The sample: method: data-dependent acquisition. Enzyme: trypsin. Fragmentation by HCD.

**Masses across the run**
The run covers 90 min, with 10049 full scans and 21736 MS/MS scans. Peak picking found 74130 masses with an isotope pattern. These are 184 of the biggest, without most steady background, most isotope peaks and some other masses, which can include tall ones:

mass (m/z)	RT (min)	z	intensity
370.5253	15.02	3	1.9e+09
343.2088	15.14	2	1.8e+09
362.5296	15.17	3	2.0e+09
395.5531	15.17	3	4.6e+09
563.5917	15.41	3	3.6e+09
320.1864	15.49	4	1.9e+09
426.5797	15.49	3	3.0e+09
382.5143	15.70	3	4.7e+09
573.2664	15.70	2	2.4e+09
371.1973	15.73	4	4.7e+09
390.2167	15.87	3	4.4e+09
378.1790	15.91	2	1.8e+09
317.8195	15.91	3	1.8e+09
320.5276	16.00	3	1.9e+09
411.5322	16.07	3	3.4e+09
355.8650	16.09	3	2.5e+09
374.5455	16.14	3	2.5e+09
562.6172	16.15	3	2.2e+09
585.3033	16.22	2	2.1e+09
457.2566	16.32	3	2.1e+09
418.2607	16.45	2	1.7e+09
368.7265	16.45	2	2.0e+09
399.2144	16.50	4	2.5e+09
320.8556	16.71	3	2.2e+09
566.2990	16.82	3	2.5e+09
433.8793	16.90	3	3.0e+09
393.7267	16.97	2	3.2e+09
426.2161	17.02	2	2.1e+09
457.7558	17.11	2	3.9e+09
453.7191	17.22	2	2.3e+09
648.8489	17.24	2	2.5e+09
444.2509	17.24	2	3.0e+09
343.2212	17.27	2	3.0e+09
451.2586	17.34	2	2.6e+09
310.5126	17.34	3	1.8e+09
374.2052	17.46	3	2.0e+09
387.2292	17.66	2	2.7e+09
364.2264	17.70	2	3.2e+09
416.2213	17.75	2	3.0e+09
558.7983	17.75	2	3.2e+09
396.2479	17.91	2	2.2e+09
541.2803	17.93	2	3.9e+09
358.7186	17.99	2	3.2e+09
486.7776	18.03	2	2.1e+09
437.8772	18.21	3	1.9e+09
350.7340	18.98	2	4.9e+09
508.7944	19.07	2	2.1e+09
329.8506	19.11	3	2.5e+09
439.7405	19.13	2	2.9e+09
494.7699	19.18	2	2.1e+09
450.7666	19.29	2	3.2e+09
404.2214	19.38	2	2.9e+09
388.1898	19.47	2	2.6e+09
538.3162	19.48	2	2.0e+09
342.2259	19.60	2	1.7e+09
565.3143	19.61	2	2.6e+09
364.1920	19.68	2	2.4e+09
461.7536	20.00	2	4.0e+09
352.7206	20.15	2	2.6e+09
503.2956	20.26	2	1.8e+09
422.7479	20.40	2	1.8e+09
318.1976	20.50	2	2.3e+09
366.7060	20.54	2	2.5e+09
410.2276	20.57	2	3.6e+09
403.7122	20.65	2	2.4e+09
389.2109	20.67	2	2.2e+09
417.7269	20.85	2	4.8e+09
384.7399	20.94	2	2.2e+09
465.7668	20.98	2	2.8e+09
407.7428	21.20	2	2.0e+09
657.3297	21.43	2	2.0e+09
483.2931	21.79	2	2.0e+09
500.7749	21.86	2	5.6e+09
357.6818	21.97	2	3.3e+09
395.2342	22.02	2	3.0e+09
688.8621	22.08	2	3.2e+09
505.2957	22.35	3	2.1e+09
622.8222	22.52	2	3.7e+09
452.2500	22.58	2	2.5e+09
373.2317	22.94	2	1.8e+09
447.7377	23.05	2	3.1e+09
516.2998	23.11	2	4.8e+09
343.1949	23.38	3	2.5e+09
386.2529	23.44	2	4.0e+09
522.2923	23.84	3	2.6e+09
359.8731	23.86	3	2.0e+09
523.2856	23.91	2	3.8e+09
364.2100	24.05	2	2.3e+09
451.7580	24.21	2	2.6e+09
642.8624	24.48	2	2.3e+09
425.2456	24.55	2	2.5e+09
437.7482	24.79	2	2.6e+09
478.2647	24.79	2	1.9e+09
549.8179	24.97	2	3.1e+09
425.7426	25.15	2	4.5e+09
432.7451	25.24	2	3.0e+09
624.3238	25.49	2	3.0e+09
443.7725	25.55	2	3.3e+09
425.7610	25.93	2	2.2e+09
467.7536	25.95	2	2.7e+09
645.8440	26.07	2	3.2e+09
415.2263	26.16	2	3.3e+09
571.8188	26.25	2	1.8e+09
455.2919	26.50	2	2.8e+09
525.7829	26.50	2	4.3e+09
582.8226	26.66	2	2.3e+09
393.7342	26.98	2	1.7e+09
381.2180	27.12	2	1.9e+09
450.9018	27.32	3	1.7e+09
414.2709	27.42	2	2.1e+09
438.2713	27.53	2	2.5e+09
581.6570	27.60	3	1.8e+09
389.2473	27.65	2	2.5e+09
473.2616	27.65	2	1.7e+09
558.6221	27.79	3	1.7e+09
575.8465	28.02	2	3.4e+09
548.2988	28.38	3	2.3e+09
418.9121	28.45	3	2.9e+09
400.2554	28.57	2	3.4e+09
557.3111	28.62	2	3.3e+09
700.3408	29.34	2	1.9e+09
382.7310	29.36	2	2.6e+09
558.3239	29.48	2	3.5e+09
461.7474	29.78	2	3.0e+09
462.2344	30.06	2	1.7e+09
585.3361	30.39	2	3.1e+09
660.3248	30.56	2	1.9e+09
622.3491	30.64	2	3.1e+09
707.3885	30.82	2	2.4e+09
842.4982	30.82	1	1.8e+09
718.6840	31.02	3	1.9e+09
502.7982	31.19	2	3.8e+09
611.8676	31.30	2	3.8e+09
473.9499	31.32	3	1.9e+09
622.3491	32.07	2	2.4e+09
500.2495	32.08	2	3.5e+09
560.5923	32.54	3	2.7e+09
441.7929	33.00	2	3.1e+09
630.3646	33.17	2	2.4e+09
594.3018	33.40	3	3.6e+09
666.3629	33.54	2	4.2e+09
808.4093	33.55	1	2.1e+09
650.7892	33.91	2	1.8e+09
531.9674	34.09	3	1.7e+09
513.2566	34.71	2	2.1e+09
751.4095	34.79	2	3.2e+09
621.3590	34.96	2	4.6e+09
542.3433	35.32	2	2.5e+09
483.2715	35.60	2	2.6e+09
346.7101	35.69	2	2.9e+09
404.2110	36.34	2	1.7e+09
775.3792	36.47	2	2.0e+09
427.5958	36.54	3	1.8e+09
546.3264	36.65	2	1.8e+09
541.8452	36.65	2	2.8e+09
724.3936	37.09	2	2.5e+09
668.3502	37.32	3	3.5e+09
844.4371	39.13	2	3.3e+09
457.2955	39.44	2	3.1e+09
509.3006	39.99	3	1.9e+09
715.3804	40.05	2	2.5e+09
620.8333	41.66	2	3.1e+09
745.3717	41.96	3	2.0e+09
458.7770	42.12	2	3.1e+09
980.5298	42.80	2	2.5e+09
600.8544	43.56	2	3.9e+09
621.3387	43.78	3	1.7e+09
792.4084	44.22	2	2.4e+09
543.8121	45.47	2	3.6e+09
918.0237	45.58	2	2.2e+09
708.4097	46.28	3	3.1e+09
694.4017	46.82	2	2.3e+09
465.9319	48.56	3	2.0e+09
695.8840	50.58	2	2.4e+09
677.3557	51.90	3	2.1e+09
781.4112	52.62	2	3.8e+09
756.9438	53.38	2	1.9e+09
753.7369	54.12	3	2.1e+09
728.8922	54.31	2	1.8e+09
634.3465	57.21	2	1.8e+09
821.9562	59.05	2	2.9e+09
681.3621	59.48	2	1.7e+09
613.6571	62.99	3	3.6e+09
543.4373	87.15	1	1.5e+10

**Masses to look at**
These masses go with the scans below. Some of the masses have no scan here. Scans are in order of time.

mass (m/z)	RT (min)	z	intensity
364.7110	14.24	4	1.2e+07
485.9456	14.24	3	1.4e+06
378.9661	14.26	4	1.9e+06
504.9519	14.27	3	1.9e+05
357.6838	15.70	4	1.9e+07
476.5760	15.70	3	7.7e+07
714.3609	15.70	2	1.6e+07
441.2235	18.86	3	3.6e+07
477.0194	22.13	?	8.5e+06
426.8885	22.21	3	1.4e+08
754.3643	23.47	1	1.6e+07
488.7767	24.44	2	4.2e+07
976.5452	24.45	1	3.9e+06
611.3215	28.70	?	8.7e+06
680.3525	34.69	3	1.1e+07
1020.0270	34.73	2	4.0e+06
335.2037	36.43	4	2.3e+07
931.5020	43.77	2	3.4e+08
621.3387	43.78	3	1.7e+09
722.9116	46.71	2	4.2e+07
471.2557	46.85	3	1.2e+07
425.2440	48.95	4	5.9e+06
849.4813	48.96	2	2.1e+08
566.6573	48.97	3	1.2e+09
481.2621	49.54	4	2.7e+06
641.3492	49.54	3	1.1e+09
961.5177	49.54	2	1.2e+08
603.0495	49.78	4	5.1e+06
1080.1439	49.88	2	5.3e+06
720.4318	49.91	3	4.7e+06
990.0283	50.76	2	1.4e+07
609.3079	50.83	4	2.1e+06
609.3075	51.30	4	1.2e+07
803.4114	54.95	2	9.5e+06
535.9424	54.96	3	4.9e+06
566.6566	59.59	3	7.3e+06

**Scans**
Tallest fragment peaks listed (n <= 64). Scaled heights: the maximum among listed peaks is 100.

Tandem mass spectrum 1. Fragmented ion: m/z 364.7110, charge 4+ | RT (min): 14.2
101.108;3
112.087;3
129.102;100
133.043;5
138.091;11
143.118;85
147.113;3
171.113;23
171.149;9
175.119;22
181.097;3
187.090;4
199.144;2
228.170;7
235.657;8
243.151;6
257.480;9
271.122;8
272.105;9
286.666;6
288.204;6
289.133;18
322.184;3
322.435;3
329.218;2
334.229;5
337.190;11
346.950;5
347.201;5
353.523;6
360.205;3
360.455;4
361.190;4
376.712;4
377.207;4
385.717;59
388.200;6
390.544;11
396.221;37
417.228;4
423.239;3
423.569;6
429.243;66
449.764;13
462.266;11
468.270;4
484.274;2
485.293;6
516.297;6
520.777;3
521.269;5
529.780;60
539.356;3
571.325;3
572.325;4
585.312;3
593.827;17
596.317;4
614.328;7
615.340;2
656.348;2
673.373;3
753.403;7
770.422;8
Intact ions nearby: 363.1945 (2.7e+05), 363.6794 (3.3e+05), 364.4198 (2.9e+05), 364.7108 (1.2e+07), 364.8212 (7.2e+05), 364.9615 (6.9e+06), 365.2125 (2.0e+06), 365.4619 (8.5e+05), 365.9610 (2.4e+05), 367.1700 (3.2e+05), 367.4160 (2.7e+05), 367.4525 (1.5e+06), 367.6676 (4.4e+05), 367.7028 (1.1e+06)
Assignment: AVVKC[+57.0215]KPTSPGRR - near certain, 99%
Ions assigned: 175.119 y1, 485.293 y4, 243.151 y4^2, 572.325 y5, 286.666 y5^2, 673.373 y6, 337.190 y6^2, 770.422 y7, 385.717 y7^2, 257.480 y7^3, 449.764 y8^2, 529.780 y9^2, 353.523 y9^3, 593.827 y10^2, 396.221 y10^3, 429.243 y11^3, 322.184 y11^4, 462.266 y12^3, 346.950 y12^4, 171.113 b2, 468.270 y4-NH3, 656.348 y6-NH3, 753.403 y7-NH3, 376.712 y7-H2O^2, 377.207 y7-NH3^2, 520.777 y9-H2O^2, 521.269 y9-NH3^2, 585.312 y10-NH3^2, 143.118 a2, 360.205 precursor-H2O^4, 360.455 precursor-NH3^4, 171.149 internal-VV-CO, 199.144 internal-VV, 228.170 internal-VK, 289.133 internal-KC[+57.0215], 388.200 internal-VKC[+57.0215], 417.228 internal-KC[+57.0215]K, 516.297 internal-VKC[+57.0215]K, 596.317 internal-PTSPGR, 101.108 immonium K, 112.087 immonium R-NH3, 133.043 immonium C(cam), 322.435 y11^4+i, 347.201 y12^4+i

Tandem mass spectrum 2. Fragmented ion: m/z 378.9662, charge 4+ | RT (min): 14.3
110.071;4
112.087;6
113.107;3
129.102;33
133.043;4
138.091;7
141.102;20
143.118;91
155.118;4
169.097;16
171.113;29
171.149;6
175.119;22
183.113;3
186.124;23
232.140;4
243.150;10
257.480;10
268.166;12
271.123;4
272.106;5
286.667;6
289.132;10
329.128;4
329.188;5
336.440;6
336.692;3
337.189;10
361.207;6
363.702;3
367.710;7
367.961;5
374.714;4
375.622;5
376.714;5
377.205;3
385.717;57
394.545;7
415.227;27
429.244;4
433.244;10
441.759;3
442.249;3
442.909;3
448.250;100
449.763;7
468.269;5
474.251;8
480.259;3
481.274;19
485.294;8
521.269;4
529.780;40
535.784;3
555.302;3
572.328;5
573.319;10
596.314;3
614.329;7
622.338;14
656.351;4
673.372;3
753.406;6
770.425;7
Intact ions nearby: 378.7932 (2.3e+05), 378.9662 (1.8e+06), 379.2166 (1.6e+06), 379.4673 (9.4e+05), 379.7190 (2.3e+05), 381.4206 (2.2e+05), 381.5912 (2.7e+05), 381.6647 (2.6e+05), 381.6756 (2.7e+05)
Relative to scan 1, this peptide measures about 57.02 Da heavier. Recurring here: that scan's y5^2, y6, y6^2, y7, y7^2, y7^3, y8^2 and y9^2. Moved by the same mass, divided by the ion's charge: scan 1's y10^2 to 622.338, y10^3 to 415.227, y11^3 to 448.250, y11^4 to 336.440, y12^3 to 481.274.
Assignment: AVVK[+57.0215]C[+57.0215]KPTSPGRR - very likely, 85%
Ions assigned: 175.119 y1, 485.294 y4, 243.150 y4^2, 572.328 y5, 286.667 y5^2, 673.372 y6, 337.189 y6^2, 770.425 y7, 385.717 y7^2, 257.480 y7^3, 449.763 y8^2, 529.780 y9^2, 622.338 y10^2, 415.227 y10^3, 448.250 y11^3, 336.440 y11^4, 481.274 y12^3, 361.207 y12^4, 171.113 b2, 468.269 y4-NH3, 555.302 y5-NH3, 656.351 y6-NH3, 753.406 y7-NH3, 376.714 y7-H2O^2, 377.205 y7-NH3^2, 521.269 y9-NH3^2, 363.702 b6-NH3^2, 143.118 a2, 289.132 internal-C[+57.0215]K, 474.251 internal-K[+57.0215]C[+57.0215]K, 573.319 internal-VK[+57.0215]C[+57.0215]K, 596.314 internal-PTSPGR, 112.087 immonium R-NH3, 133.043 immonium C(cam), 336.692 y11^4+i

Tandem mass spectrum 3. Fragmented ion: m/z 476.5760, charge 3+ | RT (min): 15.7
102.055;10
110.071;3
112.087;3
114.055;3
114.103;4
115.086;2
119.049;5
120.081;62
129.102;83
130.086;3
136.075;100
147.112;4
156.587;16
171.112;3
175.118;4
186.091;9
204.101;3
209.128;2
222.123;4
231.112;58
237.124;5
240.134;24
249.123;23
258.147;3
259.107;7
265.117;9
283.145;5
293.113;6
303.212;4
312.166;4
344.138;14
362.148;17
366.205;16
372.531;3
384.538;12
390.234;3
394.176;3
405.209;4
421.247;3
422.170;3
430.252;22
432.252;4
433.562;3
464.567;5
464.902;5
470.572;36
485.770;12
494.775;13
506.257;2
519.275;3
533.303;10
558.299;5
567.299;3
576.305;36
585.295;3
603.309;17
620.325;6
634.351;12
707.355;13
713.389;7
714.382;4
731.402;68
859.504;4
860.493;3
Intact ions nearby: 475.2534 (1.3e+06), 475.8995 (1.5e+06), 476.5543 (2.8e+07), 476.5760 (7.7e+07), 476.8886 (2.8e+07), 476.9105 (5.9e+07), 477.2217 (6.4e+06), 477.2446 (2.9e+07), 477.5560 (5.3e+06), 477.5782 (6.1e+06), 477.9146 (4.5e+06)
Assignment: EFYEKPTTERK - near certain, 99%
Ions assigned: 147.112 y1, 303.212 y2, 432.252 y3, 533.303 y4, 634.351 y5, 731.402 y6, 366.205 y6^2, 859.504 y7, 430.252 y7^2, 494.775 y8^2, 576.305 y9^2, 384.538 y9^3, 433.562 y10^3, 129.102 y1-H2O, 130.086 y1-NH3, 258.147 y4-H2O^2, 713.389 y6-H2O, 714.382 y6-NH3, 421.247 y7-H2O^2, 485.770 y8-H2O^2, 567.299 y9-H2O^2, 259.107 b2-H2O, 422.170 b3-H2O, 102.055 a1, 249.123 a2, 470.572 precursor-H2O^3, 265.117 internal-YE-CO, 293.113 internal-YE, 585.295 internal-PTTER, 112.087 immonium R-NH3, 120.081 immonium F, 136.075 immonium Y

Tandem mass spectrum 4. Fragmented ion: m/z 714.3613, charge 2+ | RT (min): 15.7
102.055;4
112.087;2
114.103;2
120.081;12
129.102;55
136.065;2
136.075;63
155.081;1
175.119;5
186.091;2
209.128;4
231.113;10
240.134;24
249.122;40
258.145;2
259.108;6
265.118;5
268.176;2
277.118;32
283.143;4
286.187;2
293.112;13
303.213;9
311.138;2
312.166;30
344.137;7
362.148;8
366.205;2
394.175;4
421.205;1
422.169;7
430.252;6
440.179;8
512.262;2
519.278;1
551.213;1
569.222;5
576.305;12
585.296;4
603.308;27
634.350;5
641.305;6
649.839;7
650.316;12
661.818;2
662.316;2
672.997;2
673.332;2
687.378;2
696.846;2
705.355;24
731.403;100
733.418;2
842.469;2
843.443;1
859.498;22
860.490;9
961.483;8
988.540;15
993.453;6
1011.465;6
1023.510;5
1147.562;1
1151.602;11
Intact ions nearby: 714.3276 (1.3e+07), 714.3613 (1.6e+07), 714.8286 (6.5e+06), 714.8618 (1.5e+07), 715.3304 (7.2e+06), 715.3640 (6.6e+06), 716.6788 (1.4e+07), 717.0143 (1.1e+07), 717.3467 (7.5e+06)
The same neutral mass as scan 3, at another charge and at about the same time. Shared peaks include scan 3's y2, y5, y6, y6^2, y7, y7^2 and y9^2.
Assignment: EFYEKPTTERK - near certain, 99%
Ions assigned: 303.213 y2, 634.350 y5, 731.403 y6, 366.205 y6^2, 859.498 y7, 430.252 y7^2, 988.540 y8, 1151.602 y9, 576.305 y9^2, 649.839 y10^2, 277.118 b2, 440.179 b3, 569.222 b4, 641.305 b10^2, 129.102 y1-H2O, 286.187 y2-NH3, 842.469 y7-NH3, 259.108 b2-H2O, 422.169 b3-H2O, 551.213 b4-H2O, 102.055 a1, 249.122 a2, 705.355 precursor-H2O^2, 240.134 internal-EK-H2O, 258.145 internal-EK, 265.118 internal-YE-CO, 283.143 internal-FY-CO, 293.112 internal-YE, 311.138 internal-FY, 421.205 internal-YEK, 585.296 internal-PTTER, 112.087 immonium R-NH3, 120.081 immonium F, 136.075 immonium Y

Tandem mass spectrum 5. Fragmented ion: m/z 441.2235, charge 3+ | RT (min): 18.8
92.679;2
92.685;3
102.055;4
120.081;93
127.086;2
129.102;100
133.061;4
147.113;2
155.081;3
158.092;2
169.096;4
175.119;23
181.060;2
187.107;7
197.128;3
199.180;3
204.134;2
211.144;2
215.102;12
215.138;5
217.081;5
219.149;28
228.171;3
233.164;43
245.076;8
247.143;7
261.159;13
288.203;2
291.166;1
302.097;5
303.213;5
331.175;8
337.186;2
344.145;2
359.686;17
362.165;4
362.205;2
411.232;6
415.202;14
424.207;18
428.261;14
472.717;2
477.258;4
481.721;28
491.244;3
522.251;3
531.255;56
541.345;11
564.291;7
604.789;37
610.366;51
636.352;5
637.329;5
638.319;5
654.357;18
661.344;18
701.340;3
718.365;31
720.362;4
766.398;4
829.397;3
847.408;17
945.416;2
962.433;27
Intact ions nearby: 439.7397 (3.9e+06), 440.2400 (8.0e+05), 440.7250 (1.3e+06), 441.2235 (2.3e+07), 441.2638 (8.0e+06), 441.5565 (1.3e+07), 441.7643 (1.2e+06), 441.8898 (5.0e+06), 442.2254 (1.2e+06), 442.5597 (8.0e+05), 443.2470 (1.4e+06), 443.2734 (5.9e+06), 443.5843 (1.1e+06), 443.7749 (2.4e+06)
Assignment: no peptide assigned

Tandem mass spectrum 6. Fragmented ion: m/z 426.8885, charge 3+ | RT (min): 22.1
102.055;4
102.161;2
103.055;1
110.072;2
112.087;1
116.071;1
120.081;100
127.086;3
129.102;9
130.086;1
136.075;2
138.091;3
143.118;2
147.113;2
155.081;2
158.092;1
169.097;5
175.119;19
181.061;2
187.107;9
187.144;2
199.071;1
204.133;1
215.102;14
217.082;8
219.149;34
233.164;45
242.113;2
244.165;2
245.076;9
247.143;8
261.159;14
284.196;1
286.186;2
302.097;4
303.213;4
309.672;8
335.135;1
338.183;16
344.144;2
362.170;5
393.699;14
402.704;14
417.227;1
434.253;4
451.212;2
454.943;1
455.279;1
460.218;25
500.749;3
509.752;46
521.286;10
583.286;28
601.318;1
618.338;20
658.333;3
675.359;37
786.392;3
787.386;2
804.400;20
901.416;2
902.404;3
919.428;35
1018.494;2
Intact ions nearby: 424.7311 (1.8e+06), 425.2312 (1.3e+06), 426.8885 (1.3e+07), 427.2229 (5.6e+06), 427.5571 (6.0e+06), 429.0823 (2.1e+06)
Assignment: IFVDEGPSMKR - near certain, 99%
Ions assigned: 175.119 y1, 303.213 y2, 434.253 y3, 521.286 y4, 618.338 y5, 309.672 y5^2, 675.359 y6, 338.183 y6^2, 804.400 y7, 402.704 y7^2, 919.428 y8, 460.218 y8^2, 1018.494 y9, 509.752 y9^2, 583.286 y10^2, 261.159 b2, 158.092 y1-NH3, 286.186 y2-NH3, 417.227 y3-NH3, 658.333 y6-NH3, 786.392 y7-H2O, 393.699 y7-H2O^2, 901.416 y8-H2O, 902.404 y8-NH3, 451.212 y8-H2O^2, 500.749 y9-H2O^2, 233.164 a2, 127.086 internal-GP-CO, 155.081 internal-GP, 187.107 internal-VD-CO, 215.102 internal-VD, 217.082 internal-DE-CO, 219.149 internal-FV-CO, 242.113 internal-GPS, 245.076 internal-DE, 247.143 internal-FV, 302.097 internal-DEG, 344.144 internal-VDE, 362.170 internal-FVD, 102.055 immonium E, 112.087 immonium R-NH3, 120.081 immonium F

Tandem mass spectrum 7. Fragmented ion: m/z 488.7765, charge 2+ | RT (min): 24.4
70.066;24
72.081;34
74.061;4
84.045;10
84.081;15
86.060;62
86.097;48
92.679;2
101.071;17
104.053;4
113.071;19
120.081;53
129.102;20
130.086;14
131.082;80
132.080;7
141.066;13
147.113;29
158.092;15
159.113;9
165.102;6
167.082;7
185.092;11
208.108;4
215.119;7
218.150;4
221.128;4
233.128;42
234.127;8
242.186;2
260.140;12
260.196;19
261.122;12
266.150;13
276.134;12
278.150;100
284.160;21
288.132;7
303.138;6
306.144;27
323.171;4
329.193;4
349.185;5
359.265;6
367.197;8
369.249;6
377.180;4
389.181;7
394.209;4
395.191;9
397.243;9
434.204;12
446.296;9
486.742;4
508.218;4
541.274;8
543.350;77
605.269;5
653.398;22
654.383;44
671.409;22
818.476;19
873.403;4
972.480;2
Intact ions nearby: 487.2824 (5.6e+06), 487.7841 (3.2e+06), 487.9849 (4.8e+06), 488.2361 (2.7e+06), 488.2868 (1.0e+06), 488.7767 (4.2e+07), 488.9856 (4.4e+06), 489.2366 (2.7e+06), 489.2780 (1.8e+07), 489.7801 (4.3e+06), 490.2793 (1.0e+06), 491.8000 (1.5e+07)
Assignment: [+57.0215]-TFQPSVLK - very likely, 85%
Ions assigned: 147.113 y1, 260.196 y2, 359.265 y3, 446.296 y4, 543.350 y5, 671.409 y6, 818.476 y7, 306.144 b2, 434.204 b3, 129.102 y1-H2O, 130.086 y1-NH3, 242.186 y2-H2O, 653.398 y6-H2O, 654.383 y6-NH3, 288.132 b2-H2O, 131.082 a1, 278.150 a2, 167.082 internal-PS-H2O, 185.092 internal-PS, 266.150 internal-PSV-H2O, 276.134 internal-FQ, 284.160 internal-PSV, 397.243 internal-PSVL, 70.066 immonium P, 72.081 immonium V, 74.061 immonium T, 84.045 immonium Q-NH3, 84.081 immonium K-NH3, 86.097 immonium L/I, 101.071 immonium Q, 120.081 immonium F

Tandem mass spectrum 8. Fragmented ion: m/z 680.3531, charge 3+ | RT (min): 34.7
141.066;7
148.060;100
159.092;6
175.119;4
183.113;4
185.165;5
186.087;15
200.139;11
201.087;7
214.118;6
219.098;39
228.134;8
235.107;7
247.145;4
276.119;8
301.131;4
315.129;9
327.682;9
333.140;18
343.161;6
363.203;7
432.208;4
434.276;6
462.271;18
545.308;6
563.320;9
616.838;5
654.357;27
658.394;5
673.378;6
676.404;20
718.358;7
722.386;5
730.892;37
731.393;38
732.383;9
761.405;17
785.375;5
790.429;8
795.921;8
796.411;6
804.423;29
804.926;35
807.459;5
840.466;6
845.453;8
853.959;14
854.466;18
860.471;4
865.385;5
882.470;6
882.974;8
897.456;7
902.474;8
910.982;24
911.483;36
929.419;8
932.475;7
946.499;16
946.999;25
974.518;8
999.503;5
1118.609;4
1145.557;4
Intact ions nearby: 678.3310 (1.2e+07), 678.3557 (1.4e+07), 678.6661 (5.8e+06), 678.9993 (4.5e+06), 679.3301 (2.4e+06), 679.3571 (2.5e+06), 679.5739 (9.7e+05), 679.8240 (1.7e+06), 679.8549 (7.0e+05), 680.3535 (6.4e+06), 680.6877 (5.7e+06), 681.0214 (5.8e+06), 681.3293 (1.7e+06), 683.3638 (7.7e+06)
Assignment: KAYVTLKEGQNLDFVGGAE - near certain, 99%
Ions assigned: 148.060 y1, 219.098 y2, 276.119 y3, 333.140 y4, 432.208 y5, 200.139 b2, 363.203 b3, 462.271 b4, 563.320 b5, 676.404 b6, 616.838 b11^2, 673.378 b12^2, 730.892 b13^2, 804.423 b14^2, 853.959 b15^2, 882.470 b16^2, 910.982 b17^2, 946.499 b18^2, 201.087 y2-H2O, 315.129 y4-H2O, 183.113 b2-NH3, 545.308 b5-H2O, 658.394 b6-H2O, 845.453 b15-NH3^2, 902.474 b17-NH3^2, 434.276 a4, 186.087 internal-GQ, 214.118 internal-VGG, 228.134 internal-NL, 235.107 internal-AY, 247.145 internal-FV, 343.161 internal-NLD, 731.393 b13^2+i, 804.926 b14^2+i, 854.466 b15^2+i, 882.974 b16^2+i, 911.483 b17^2+i, 946.999 b18^2+i

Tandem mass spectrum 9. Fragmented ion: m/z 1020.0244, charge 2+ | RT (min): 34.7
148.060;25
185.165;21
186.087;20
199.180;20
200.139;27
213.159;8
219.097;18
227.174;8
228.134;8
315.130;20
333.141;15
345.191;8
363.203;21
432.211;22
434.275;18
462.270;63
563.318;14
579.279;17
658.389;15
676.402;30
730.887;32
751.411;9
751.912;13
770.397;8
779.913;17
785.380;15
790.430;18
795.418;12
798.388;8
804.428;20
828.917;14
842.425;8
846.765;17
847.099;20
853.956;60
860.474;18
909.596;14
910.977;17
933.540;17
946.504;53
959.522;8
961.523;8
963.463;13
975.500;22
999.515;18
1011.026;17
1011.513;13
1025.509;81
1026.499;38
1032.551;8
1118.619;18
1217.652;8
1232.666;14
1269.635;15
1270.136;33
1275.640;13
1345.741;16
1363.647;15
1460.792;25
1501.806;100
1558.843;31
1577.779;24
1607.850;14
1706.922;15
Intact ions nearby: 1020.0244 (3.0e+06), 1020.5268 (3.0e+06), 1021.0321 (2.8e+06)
Same neutral mass as scan 8, at another charge and at about the same time. Recurring here: that scan's b14^2, b15^2, b17^2, b18^2, y1, y2, y4 and y5.
Assignment: KAYVTLKEGQNLDFVGGAE - near certain, 99%
Ions assigned: 148.060 y1, 219.097 y2, 333.141 y4, 432.211 y5, 579.279 y6, 1363.647 y13, 1577.779 y15, 200.139 b2, 363.203 b3, 462.270 b4, 563.318 b5, 676.402 b6, 933.540 b8, 1118.619 b10, 1232.666 b11, 1345.741 b12, 1460.792 b13, 730.887 b13^2, 1607.850 b14, 804.428 b14^2, 1706.922 b15, 853.956 b15^2, 910.977 b17^2, 946.504 b18^2, 315.130 y4-H2O, 345.191 b3-H2O, 658.389 b6-H2O, 795.418 b14-H2O^2, 434.275 a4, 1011.026 precursor-H2O^2, 1011.513 precursor-NH3^2, 186.087 internal-GQ, 228.134 internal-NL

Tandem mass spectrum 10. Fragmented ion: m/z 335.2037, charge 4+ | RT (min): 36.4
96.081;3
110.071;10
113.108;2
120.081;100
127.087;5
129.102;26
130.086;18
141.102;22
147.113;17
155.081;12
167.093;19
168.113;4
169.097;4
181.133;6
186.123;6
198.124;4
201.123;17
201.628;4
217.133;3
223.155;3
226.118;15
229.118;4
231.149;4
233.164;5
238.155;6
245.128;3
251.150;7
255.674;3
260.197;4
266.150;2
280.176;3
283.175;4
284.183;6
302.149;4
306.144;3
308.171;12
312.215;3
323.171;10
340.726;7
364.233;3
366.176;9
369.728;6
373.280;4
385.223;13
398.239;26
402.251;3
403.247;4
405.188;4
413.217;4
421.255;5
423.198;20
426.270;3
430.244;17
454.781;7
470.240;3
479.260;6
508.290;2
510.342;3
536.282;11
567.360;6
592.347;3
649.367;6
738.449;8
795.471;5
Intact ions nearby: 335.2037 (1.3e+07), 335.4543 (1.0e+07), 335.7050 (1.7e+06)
Assignment: unidentified

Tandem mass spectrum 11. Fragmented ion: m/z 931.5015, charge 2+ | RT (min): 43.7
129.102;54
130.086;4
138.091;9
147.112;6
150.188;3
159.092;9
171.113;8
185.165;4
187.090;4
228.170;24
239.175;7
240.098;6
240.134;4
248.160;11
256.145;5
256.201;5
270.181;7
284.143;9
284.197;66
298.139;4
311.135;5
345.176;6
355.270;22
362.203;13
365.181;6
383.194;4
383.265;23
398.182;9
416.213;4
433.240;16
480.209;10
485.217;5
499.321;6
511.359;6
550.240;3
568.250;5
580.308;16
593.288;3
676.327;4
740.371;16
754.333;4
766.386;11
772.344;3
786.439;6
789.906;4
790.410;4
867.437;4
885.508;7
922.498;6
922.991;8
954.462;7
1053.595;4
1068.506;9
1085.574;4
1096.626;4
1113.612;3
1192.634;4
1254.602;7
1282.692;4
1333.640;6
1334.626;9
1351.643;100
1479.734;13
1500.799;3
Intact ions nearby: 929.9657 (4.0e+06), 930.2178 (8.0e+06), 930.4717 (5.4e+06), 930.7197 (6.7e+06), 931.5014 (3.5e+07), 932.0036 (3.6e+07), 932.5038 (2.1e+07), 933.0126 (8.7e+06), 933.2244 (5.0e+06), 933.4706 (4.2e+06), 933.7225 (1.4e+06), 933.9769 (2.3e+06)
Assignment: LGIVKPWNSTWFANTK - near certain, 99%
Ions assigned: 147.112 y1, 248.160 y2, 362.203 y3, 433.240 y4, 580.308 y5, 766.386 y6, 867.437 y7, 954.462 y8, 1068.506 y9, 1351.643 y11, 676.327 y11^2, 1479.734 y12, 740.371 y12^2, 789.906 y13^2, 171.113 b2, 284.197 b3, 383.265 b4, 511.359 b5, 1282.692 b11, 1500.799 b13, 129.102 y1-H2O, 130.086 y1-NH3, 345.176 y3-NH3, 416.213 y4-NH3, 1333.640 y11-H2O, 1334.626 y11-NH3, 256.201 a3, 355.270 a4, 922.498 precursor-H2O^2, 922.991 precursor-NH3^2, 228.170 internal-VK, 270.181 internal-GIV, 398.182 internal-PWN, 485.217 internal-PWNS, 772.344 internal-PWNSTW, 159.092 immonium W, 790.410 y13^2+i

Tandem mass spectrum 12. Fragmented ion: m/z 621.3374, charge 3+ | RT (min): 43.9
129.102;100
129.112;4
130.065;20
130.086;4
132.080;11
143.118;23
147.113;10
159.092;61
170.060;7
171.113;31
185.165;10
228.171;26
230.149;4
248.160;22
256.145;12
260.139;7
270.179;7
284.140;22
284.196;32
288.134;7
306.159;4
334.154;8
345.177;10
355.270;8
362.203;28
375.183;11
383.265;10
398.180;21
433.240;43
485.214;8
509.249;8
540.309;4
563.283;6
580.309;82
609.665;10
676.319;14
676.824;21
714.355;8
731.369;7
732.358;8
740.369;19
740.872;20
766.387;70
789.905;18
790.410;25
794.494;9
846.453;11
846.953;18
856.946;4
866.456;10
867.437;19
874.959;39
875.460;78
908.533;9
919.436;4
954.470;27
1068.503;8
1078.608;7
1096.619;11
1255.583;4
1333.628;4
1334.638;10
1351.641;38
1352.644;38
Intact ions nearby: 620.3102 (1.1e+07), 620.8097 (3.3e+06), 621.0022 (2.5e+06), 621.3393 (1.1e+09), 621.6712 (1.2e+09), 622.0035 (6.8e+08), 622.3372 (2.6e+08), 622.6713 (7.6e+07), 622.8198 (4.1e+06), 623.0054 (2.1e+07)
Same neutral mass as scan 11, in a different charge state and at about the same time. Recurring here: scan 11's y6, y7, y8, y9, y11, y11^2, y12^2 and y13^2.
Assignment: LGIVKPWNSTWFANTK - near certain, 99%
Ions assigned: 147.113 y1, 248.160 y2, 362.203 y3, 433.240 y4, 580.309 y5, 766.387 y6, 867.437 y7, 954.470 y8, 1068.503 y9, 1351.641 y11, 676.319 y11^2, 740.369 y12^2, 789.905 y13^2, 846.453 y14^2, 874.959 y15^2, 171.113 b2, 284.196 b3, 383.265 b4, 794.494 b7, 908.533 b8, 1096.619 b10, 129.102 y1-H2O, 130.086 y1-NH3, 230.149 y2-H2O, 345.177 y3-NH3, 563.283 y5-NH3, 375.183 y6-NH3^2, 1333.628 y11-H2O, 731.369 y12-H2O^2, 1078.608 b10-H2O, 143.118 a2, 355.270 a4, 228.171 internal-VK, 256.145 internal-PW-CO, 260.139 internal-TW-CO, 270.179 internal-GIV, 284.140 internal-PW, 288.134 internal-TW, 306.159 internal-WF-CO, 334.154 internal-WF, 398.180 internal-PWN, 485.214 internal-PWNS, 159.092 immonium W, 676.824 y11^2+i, 740.872 y12^2+i, 790.410 y13^2+i, 846.953 y14^2+i, 875.460 y15^2+i, 1352.644 y11+i

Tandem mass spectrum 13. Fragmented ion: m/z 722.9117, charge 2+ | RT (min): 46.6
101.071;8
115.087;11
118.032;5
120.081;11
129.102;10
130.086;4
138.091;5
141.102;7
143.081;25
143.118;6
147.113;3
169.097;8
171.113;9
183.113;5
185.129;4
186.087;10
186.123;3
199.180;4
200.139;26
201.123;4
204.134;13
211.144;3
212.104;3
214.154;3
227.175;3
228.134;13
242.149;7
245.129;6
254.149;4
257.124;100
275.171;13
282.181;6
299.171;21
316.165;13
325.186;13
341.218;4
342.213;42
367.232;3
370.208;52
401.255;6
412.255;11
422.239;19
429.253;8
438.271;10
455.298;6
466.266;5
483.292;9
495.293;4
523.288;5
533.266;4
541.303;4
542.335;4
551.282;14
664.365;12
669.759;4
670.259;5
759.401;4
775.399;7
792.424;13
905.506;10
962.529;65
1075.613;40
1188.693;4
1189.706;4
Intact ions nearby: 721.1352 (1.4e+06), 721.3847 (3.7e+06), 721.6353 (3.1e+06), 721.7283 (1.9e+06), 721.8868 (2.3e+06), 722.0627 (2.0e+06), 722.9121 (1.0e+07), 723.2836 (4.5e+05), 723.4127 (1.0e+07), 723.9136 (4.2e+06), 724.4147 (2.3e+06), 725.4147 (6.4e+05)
Assignment: unidentified

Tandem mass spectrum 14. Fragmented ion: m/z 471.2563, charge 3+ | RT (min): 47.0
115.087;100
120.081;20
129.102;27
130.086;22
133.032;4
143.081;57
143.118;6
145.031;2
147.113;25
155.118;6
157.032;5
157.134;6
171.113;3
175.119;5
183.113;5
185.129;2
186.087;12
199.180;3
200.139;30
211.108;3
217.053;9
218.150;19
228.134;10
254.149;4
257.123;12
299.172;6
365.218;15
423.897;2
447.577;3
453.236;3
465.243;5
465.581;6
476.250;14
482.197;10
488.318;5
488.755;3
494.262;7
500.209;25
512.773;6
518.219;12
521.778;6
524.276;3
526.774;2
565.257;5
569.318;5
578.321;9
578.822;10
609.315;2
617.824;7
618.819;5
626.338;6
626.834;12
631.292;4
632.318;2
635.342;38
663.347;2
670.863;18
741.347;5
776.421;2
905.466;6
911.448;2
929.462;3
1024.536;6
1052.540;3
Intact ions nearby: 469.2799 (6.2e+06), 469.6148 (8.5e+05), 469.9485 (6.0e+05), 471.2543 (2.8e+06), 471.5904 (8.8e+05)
Assignment: AANIIGIQIEFAK with an aluminium ion in place of three protons (+23.958 Da) (unlocalised) - very likely, 90%
Ions assigned: 147.113 y1, 218.150 y2, 365.218 y3, 183.113 y3^2, 518.219 y4, 929.462 y8, 521.778 y9^2, 578.321 y10^2, 635.342 y11^2, 423.897 y11^3, 670.863 y12^2, 447.577 y12^3, 143.081 b2, 257.123 b3, 129.102 y1-H2O, 130.086 y1-NH3, 200.139 y2-H2O, 500.209 y4-H2O, 741.347 y6-H2O, 911.448 y8-H2O, 1024.536 y9-H2O, 512.773 y9-H2O^2, 569.318 y10-H2O^2, 626.338 y11-H2O^2, 626.834 y11-NH3^2, 115.087 a2, 465.581 precursor-NH3^3, 143.118 internal-IG-CO, 171.113 internal-IG, 186.087 internal-AN, 228.134 internal-NI, 299.172 internal-ANI, 120.081 immonium F, 578.822 y10^2+i

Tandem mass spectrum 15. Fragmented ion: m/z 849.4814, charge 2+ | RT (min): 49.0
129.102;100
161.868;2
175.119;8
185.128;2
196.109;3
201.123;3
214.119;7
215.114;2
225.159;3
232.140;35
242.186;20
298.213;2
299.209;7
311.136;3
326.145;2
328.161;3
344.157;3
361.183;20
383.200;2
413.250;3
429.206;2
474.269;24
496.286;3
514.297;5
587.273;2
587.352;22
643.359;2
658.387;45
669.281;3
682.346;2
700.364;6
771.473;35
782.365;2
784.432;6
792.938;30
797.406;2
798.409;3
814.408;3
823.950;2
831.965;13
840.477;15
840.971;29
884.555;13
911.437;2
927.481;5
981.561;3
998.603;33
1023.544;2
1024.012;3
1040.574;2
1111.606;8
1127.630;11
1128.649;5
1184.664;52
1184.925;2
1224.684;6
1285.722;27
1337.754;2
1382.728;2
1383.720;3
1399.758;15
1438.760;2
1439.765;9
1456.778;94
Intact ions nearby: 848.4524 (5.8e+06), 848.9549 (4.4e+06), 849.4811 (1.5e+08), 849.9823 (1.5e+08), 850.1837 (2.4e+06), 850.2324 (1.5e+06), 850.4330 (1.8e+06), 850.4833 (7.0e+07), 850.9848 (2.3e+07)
Assignment: LKGNTGENLLALLEGR - near certain, 99%
Ions assigned: 175.119 y1, 232.140 y2, 361.183 y3, 474.269 y4, 587.352 y5, 658.387 y6, 771.473 y7, 884.555 y8, 998.603 y9, 1127.630 y10, 1184.664 y11, 1285.722 y12, 643.359 y12^2, 1399.758 y13, 1456.778 y14, 792.938 y15^2, 242.186 b2, 299.209 b3, 413.250 b4, 514.297 b5, 700.364 b7, 814.408 b8, 927.481 b9, 1040.574 b10, 1111.606 b11, 1224.684 b12, 215.114 y2-NH3, 344.157 y3-NH3, 981.561 y9-NH3, 1382.728 y13-NH3, 1438.760 y14-H2O, 1439.765 y14-NH3, 784.432 y15-NH3^2, 225.159 b2-NH3, 496.286 b5-H2O, 682.346 b7-H2O, 1023.544 b10-NH3, 840.477 precursor-H2O^2, 840.971 precursor-NH3^2, 185.128 internal-LA, 298.213 internal-LLA, 1383.720 y13-NH3+i

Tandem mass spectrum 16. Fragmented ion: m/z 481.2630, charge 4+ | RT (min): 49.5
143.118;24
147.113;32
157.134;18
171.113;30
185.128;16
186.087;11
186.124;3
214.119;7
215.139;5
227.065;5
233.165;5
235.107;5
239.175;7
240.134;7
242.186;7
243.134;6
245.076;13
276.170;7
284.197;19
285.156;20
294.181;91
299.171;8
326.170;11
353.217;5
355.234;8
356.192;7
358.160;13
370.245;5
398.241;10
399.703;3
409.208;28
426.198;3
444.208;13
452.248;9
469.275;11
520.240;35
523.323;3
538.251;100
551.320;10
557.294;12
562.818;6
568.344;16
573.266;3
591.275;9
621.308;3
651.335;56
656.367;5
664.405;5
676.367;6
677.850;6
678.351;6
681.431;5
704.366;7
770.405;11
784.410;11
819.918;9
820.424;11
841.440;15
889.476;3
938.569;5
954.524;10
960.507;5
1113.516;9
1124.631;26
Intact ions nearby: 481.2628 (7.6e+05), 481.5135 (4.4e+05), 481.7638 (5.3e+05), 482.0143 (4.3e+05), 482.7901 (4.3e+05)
Assignment: VAIANVLKEEGFIEDFK - near certain, 99%
Ions assigned: 147.113 y1, 294.181 y2, 409.208 y3, 538.251 y4, 651.335 y5, 326.170 y5^2, 399.703 y6^2, 1113.516 y9, 621.308 y10^2, 677.850 y11^2, 784.410 y13^2, 819.918 y14^2, 171.113 b2, 284.197 b3, 355.234 b4, 469.275 b5, 568.344 b6, 681.431 b7, 938.569 b9, 1124.631 b11, 562.818 b11^2, 276.170 y2-H2O, 520.240 y4-H2O, 452.248 b5-NH3, 551.320 b6-NH3, 664.405 b7-NH3, 143.118 a2, 157.134 internal-AI-CO, 185.128 internal-AI, 186.087 internal-AN, 186.124 internal-NV-CO, 214.119 internal-NV, 215.139 internal-IE-CO, 227.065 internal-ED-H2O, 242.186 internal-LK, 243.134 internal-IE, 245.076 internal-ED, 285.156 internal-ANV, 299.171 internal-IAN, 358.160 internal-IED, 398.241 internal-IANV, 444.208 internal-KEEG, 678.351 y11^2+i, 820.424 y14^2+i

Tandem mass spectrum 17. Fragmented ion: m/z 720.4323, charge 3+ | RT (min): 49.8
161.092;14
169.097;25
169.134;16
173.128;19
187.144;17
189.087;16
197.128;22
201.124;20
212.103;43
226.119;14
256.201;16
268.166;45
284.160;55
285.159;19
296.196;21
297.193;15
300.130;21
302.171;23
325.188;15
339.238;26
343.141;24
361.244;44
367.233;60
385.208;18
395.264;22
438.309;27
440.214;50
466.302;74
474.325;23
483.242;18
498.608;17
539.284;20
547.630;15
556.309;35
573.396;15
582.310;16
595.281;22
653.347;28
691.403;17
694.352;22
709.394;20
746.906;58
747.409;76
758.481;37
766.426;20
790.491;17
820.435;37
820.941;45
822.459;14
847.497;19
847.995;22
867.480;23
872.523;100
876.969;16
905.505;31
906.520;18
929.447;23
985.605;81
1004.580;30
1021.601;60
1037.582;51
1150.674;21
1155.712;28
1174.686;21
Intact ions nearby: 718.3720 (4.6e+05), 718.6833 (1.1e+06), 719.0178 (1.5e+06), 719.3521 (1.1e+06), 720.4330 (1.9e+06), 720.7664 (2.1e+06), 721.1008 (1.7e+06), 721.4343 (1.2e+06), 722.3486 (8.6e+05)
Assignment: APVVVPAGVDVK[+42.0106]INGQVITIK - very likely, 90%
Ions assigned: 361.244 y3, 474.325 y4, 573.396 y5, 758.481 y7, 872.523 y8, 985.605 y9, 1155.712 y10, 847.497 y16^2, 169.097 b2, 268.166 b3, 367.233 b4, 466.302 b5, 691.403 b8, 790.491 b9, 905.505 b10, 1004.580 b11, 1174.686 b12, 339.238 a4, 438.309 a5, 226.119 internal-PAG, 296.196 internal-PVV, 300.130 internal-NGQ, 325.188 internal-VPAG, 385.208 internal-DVK[+42.0106], 395.264 internal-PVVV, 440.214 internal-PAGVD, 539.284 internal-PAGVDV, 847.995 y16^2+i

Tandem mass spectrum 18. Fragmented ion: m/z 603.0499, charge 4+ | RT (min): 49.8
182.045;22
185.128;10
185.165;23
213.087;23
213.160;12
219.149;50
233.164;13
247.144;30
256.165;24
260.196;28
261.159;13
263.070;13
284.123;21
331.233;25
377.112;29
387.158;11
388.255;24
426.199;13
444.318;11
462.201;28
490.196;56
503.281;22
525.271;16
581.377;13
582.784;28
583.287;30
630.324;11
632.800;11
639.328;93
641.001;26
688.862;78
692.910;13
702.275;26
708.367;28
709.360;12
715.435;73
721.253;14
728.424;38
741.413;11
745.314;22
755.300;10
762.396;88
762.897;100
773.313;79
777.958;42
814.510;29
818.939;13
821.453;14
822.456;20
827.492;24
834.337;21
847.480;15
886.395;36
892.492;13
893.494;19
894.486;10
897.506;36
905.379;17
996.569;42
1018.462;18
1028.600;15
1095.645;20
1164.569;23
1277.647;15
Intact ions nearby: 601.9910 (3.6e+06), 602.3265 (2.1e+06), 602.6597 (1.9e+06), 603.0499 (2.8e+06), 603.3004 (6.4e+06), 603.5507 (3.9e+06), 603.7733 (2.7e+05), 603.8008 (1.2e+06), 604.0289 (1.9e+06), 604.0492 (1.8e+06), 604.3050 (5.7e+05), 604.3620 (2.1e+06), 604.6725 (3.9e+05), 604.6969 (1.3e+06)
Assignment: DM[+15.9949]GGLPDALFVIDADH[+15.9949]EHIAIK - toss-up, 40%
Ions assigned: 260.196 y2, 331.233 y3, 444.318 y4, 581.377 y5, 525.271 y9^2, 1164.569 y10, 582.784 y10^2, 1277.647 y11, 639.328 y11^2, 688.862 y12^2, 762.396 y13^2, 818.939 y14^2, 263.070 b2, 377.112 b4, 490.196 b5, 702.275 b7, 773.313 b8, 886.395 b9, 630.324 y11-H2O^2, 426.199 b5-CH4SO, 755.300 b8-H2O, 462.201 a5, 745.314 a8, 284.123 internal-PDA, 583.287 y10^2+i, 762.897 y13^2+i

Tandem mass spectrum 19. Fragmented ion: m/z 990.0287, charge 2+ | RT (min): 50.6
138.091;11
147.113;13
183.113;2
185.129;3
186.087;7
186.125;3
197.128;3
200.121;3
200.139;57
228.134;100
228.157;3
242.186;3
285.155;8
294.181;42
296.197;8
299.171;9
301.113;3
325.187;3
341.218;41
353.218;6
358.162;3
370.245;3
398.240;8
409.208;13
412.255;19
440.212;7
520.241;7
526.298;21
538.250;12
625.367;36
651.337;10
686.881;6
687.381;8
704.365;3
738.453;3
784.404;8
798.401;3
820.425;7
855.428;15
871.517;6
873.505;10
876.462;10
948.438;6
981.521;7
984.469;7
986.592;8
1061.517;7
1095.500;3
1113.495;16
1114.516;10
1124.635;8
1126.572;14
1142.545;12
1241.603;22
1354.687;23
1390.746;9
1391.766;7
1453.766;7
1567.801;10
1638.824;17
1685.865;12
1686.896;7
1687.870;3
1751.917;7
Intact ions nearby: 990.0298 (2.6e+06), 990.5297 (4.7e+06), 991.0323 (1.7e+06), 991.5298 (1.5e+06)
Against scan 16, this peptide measures about 57.02 Da heavier. The peaks in common include that scan's y1, y2, y3, y4, y5 and y13^2. Shifted by that mass: scan 16's b2 to 228.134, b3 to 341.218, b4 to 412.255, b5 to 526.298, b6 to 625.367.
Assignment: [+57.0215]-VAIANVLKEEGFIEDFK - likely, 75%
Ions assigned: 147.113 y1, 294.181 y2, 409.208 y3, 538.250 y4, 651.337 y5, 798.401 y6, 855.428 y7, 984.469 y8, 1241.603 y10, 1354.687 y11, 1453.766 y12, 1567.801 y13, 784.404 y13^2, 1638.824 y14, 1751.917 y15, 876.462 y15^2, 228.134 b2, 341.218 b3, 412.255 b4, 526.298 b5, 625.367 b6, 738.453 b7, 1124.635 b10, 1685.865 b15, 520.241 y4-H2O, 1095.500 y9-H2O, 200.139 a2, 981.521 precursor-NH3^2, 185.129 internal-AI, 186.087 internal-AN, 242.186 internal-LK, 285.155 internal-ANV, 299.171 internal-IAN, 358.162 internal-IED, 398.240 internal-IANV

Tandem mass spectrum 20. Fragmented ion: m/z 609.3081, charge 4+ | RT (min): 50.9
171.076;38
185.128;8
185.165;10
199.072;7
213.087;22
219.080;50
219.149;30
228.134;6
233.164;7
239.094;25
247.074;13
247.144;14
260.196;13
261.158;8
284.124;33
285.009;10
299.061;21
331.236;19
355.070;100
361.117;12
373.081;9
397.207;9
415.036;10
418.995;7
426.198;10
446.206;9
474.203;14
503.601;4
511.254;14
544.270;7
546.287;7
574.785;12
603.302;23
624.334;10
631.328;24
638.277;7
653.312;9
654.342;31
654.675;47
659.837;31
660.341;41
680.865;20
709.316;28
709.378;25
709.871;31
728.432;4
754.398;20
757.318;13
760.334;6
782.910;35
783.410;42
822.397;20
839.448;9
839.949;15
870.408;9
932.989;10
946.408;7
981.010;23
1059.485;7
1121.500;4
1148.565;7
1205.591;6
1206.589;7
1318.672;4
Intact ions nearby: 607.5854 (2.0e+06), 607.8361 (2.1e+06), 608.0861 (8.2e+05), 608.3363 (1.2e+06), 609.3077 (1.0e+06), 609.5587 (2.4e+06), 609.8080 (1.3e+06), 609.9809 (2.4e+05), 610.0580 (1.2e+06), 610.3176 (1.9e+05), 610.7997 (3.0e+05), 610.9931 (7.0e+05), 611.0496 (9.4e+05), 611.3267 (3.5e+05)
Assignment: DMGGLPDALFVIDADHEH[+57.0215]IAIK - long shot, 15%; or DMGGLPDALFVIDADH[+57.0215]EHIAIK - long shot, 10%
Ions assigned (first sequence): 260.196 y2, 331.236 y3, 1205.591 y10, 603.302 y10^2, 1318.672 y11, 659.837 y11^2, 709.378 y12^2, 782.910 y13^2, 839.448 y14^2, 981.010 y17^2, 654.342 y17^3, 247.074 b2, 361.117 b4, 474.203 b5, 757.318 b8, 870.408 b9, 219.080 a2, 446.206 a5, 228.134 internal-GGL, 284.124 internal-PDA, 397.207 internal-LPDA, 654.675 y17^3+i, 660.341 y11^2+i, 783.410 y13^2+i, 839.949 y14^2+i, 1206.589 y10+i

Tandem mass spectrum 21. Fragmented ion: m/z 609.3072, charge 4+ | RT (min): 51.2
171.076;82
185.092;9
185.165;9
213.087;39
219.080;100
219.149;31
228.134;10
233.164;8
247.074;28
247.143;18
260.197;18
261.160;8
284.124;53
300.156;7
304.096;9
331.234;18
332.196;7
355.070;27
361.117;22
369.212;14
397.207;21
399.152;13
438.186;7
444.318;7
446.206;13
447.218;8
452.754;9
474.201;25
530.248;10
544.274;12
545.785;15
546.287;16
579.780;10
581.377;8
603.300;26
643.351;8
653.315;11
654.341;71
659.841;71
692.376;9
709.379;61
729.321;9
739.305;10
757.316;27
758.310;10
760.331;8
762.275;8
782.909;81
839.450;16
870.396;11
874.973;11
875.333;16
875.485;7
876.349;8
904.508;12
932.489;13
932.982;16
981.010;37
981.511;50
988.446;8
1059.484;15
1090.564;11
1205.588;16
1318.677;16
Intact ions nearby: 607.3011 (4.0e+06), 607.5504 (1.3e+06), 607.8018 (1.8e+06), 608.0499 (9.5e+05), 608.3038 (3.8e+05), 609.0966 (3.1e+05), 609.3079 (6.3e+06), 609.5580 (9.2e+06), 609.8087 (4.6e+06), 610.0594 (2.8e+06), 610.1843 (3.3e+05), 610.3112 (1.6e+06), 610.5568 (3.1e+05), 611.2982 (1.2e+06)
Assignment: DMGGLPDALFVIDADH[+57.0215]EHIAIK - toss-up, 50%; or DMGGLPDALFVIDADHE[+57.0215]HIAIK - long shot, 20%
Ions assigned (first sequence): 260.197 y2, 331.234 y3, 444.318 y4, 581.377 y5, 904.508 y7, 452.754 y7^2, 1090.564 y9, 545.785 y9^2, 1205.588 y10, 603.300 y10^2, 1318.677 y11, 659.841 y11^2, 709.379 y12^2, 782.909 y13^2, 839.450 y14^2, 874.973 y15^2, 932.489 y16^2, 981.010 y17^2, 654.341 y17^3, 247.074 b2, 304.096 b3, 361.117 b4, 474.201 b5, 757.316 b8, 870.396 b9, 739.305 b8-H2O, 219.080 a2, 446.206 a5, 729.321 a8, 185.092 internal-PD-CO, 213.087 internal-PD, 219.149 internal-FV-CO, 228.134 internal-GGL, 233.164 internal-LF-CO, 247.143 internal-FV, 261.160 internal-LF, 284.124 internal-PDA, 300.156 internal-DAL, 332.196 internal-ALF, 397.207 internal-LPDA, 544.274 internal-PDALF, 546.287 y9^2+i, 932.982 y16^2+i, 981.511 y17^2+i

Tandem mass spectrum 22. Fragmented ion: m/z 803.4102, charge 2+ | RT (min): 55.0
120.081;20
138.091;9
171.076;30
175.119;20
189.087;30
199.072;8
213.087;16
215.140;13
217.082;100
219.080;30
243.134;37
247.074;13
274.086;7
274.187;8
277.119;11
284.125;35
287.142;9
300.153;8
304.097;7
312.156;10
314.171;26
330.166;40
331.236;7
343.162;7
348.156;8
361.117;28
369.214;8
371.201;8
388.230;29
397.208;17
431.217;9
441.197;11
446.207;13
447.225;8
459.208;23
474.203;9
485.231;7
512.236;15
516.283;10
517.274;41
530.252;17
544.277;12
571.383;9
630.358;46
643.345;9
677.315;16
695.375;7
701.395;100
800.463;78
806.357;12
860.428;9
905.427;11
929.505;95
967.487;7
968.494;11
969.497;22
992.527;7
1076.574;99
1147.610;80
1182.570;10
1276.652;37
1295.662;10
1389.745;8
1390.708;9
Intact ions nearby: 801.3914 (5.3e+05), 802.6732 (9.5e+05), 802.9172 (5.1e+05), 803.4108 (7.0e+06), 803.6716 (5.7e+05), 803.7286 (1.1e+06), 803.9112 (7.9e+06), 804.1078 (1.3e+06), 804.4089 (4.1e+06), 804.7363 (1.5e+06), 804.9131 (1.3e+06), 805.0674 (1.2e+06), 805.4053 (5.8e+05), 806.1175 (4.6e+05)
Assignment: SELEAFEVALENVR - near certain, 99%
Ions assigned: 175.119 y1, 274.187 y2, 388.230 y3, 517.274 y4, 630.358 y5, 701.395 y6, 800.463 y7, 929.505 y8, 1076.574 y9, 1147.610 y10, 1276.652 y11, 1389.745 y12, 695.375 y12^2, 217.082 b2, 330.166 b3, 459.208 b4, 530.252 b5, 677.315 b6, 806.357 b7, 905.427 b8, 371.201 y3-NH3, 199.072 b2-H2O, 312.156 b3-H2O, 441.197 b4-H2O, 512.236 b5-H2O, 189.087 a2, 431.217 a4, 215.140 internal-EL-CO, 243.134 internal-EL, 277.119 internal-FE, 300.153 internal-EVA, 314.171 internal-LEA, 343.162 internal-ENV, 348.156 internal-EAF, 447.225 internal-AFEV, 120.081 immonium F

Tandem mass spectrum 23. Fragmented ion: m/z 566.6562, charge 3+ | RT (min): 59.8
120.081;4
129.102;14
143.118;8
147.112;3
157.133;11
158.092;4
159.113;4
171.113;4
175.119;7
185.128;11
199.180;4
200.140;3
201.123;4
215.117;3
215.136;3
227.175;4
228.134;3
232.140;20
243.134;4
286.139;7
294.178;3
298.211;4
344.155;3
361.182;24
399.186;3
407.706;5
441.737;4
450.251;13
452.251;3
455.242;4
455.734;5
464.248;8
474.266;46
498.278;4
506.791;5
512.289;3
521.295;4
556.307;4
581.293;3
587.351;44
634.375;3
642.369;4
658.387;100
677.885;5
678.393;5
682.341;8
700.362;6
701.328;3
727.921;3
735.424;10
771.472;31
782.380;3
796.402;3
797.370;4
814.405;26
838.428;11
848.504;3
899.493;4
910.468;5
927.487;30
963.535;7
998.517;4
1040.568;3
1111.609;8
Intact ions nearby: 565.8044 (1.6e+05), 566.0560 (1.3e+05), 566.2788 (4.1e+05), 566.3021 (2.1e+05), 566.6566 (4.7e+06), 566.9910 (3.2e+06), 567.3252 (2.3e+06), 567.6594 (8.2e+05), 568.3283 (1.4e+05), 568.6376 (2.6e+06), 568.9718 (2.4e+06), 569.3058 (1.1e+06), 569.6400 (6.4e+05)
The same neutral mass as scan 15, at another charge, but 11 min later. Recurring here: that scan's b11, y1, y2, y3, y4, y5, y6 and y7.
Assignment: LKGNTGENLLALLEGR - very likely, 95%
Ions assigned: 175.119 y1, 232.140 y2, 361.182 y3, 474.266 y4, 587.351 y5, 294.178 y5^2, 658.387 y6, 771.472 y7, 700.362 b7, 814.405 b8, 407.706 b8^2, 927.487 b9, 464.248 b9^2, 1040.568 b10, 1111.609 b11, 556.307 b11^2, 158.092 y1-NH3, 215.117 y2-NH3, 344.155 y3-NH3, 797.370 b8-NH3, 910.468 b9-NH3, 455.242 b9-H2O^2, 455.734 b9-NH3^2, 899.493 a9, 157.133 internal-LA-CO, 185.128 internal-LA, 199.180 internal-LL-CO, 200.140 internal-NL-CO, 227.175 internal-LL, 228.134 internal-NL, 243.134 internal-LE, 298.211 internal-LLA

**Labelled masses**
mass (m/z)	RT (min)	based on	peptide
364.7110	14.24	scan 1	AVVKC[+57.0215]KPTSPGRR
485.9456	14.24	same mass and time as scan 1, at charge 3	AVVKC[+57.0215]KPTSPGRR
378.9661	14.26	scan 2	AVVK[+57.0215]C[+57.0215]KPTSPGRR
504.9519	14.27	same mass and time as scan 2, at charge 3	AVVK[+57.0215]C[+57.0215]KPTSPGRR
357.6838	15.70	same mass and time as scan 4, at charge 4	EFYEKPTTERK
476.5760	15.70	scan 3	EFYEKPTTERK
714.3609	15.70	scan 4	EFYEKPTTERK
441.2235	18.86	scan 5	unknown
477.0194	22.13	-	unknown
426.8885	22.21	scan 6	IFVDEGPSMKR
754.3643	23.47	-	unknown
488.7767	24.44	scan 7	[+57.0215]-TFQPSVLK
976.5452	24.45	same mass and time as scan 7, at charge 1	[+57.0215]-TFQPSVLK
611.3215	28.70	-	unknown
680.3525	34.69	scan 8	KAYVTLKEGQNLDFVGGAE
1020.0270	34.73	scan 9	KAYVTLKEGQNLDFVGGAE
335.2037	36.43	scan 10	unknown
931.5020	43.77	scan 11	LGIVKPWNSTWFANTK
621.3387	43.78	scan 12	LGIVKPWNSTWFANTK
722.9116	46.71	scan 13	unknown
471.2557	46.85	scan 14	AANIIGIQIEFAK, carrying an aluminium ion in place of three protons (+23.958 Da) at an undetermined site
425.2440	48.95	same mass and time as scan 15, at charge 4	LKGNTGENLLALLEGR
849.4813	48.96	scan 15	LKGNTGENLLALLEGR
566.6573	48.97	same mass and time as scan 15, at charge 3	LKGNTGENLLALLEGR
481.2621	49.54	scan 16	VAIANVLKEEGFIEDFK
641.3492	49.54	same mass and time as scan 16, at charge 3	VAIANVLKEEGFIEDFK
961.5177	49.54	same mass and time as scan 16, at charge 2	VAIANVLKEEGFIEDFK
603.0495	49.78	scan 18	DM[+15.9949]GGLPDALFVIDADH[+15.9949]EHIAIK (only a guess)
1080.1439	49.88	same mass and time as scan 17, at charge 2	APVVVPAGVDVK[+42.0106]INGQVITIK
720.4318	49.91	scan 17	APVVVPAGVDVK[+42.0106]INGQVITIK
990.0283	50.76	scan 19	[+57.0215]-VAIANVLKEEGFIEDFK (uncertain)
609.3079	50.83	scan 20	DMGGLPDALFVIDADHEH[+57.0215]IAIK (only a guess)
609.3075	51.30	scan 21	DMGGLPDALFVIDADH[+57.0215]EHIAIK (uncertain)
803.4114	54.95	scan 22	SELEAFEVALENVR
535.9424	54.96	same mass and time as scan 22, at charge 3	SELEAFEVALENVR
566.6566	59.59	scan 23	LKGNTGENLLALLEGR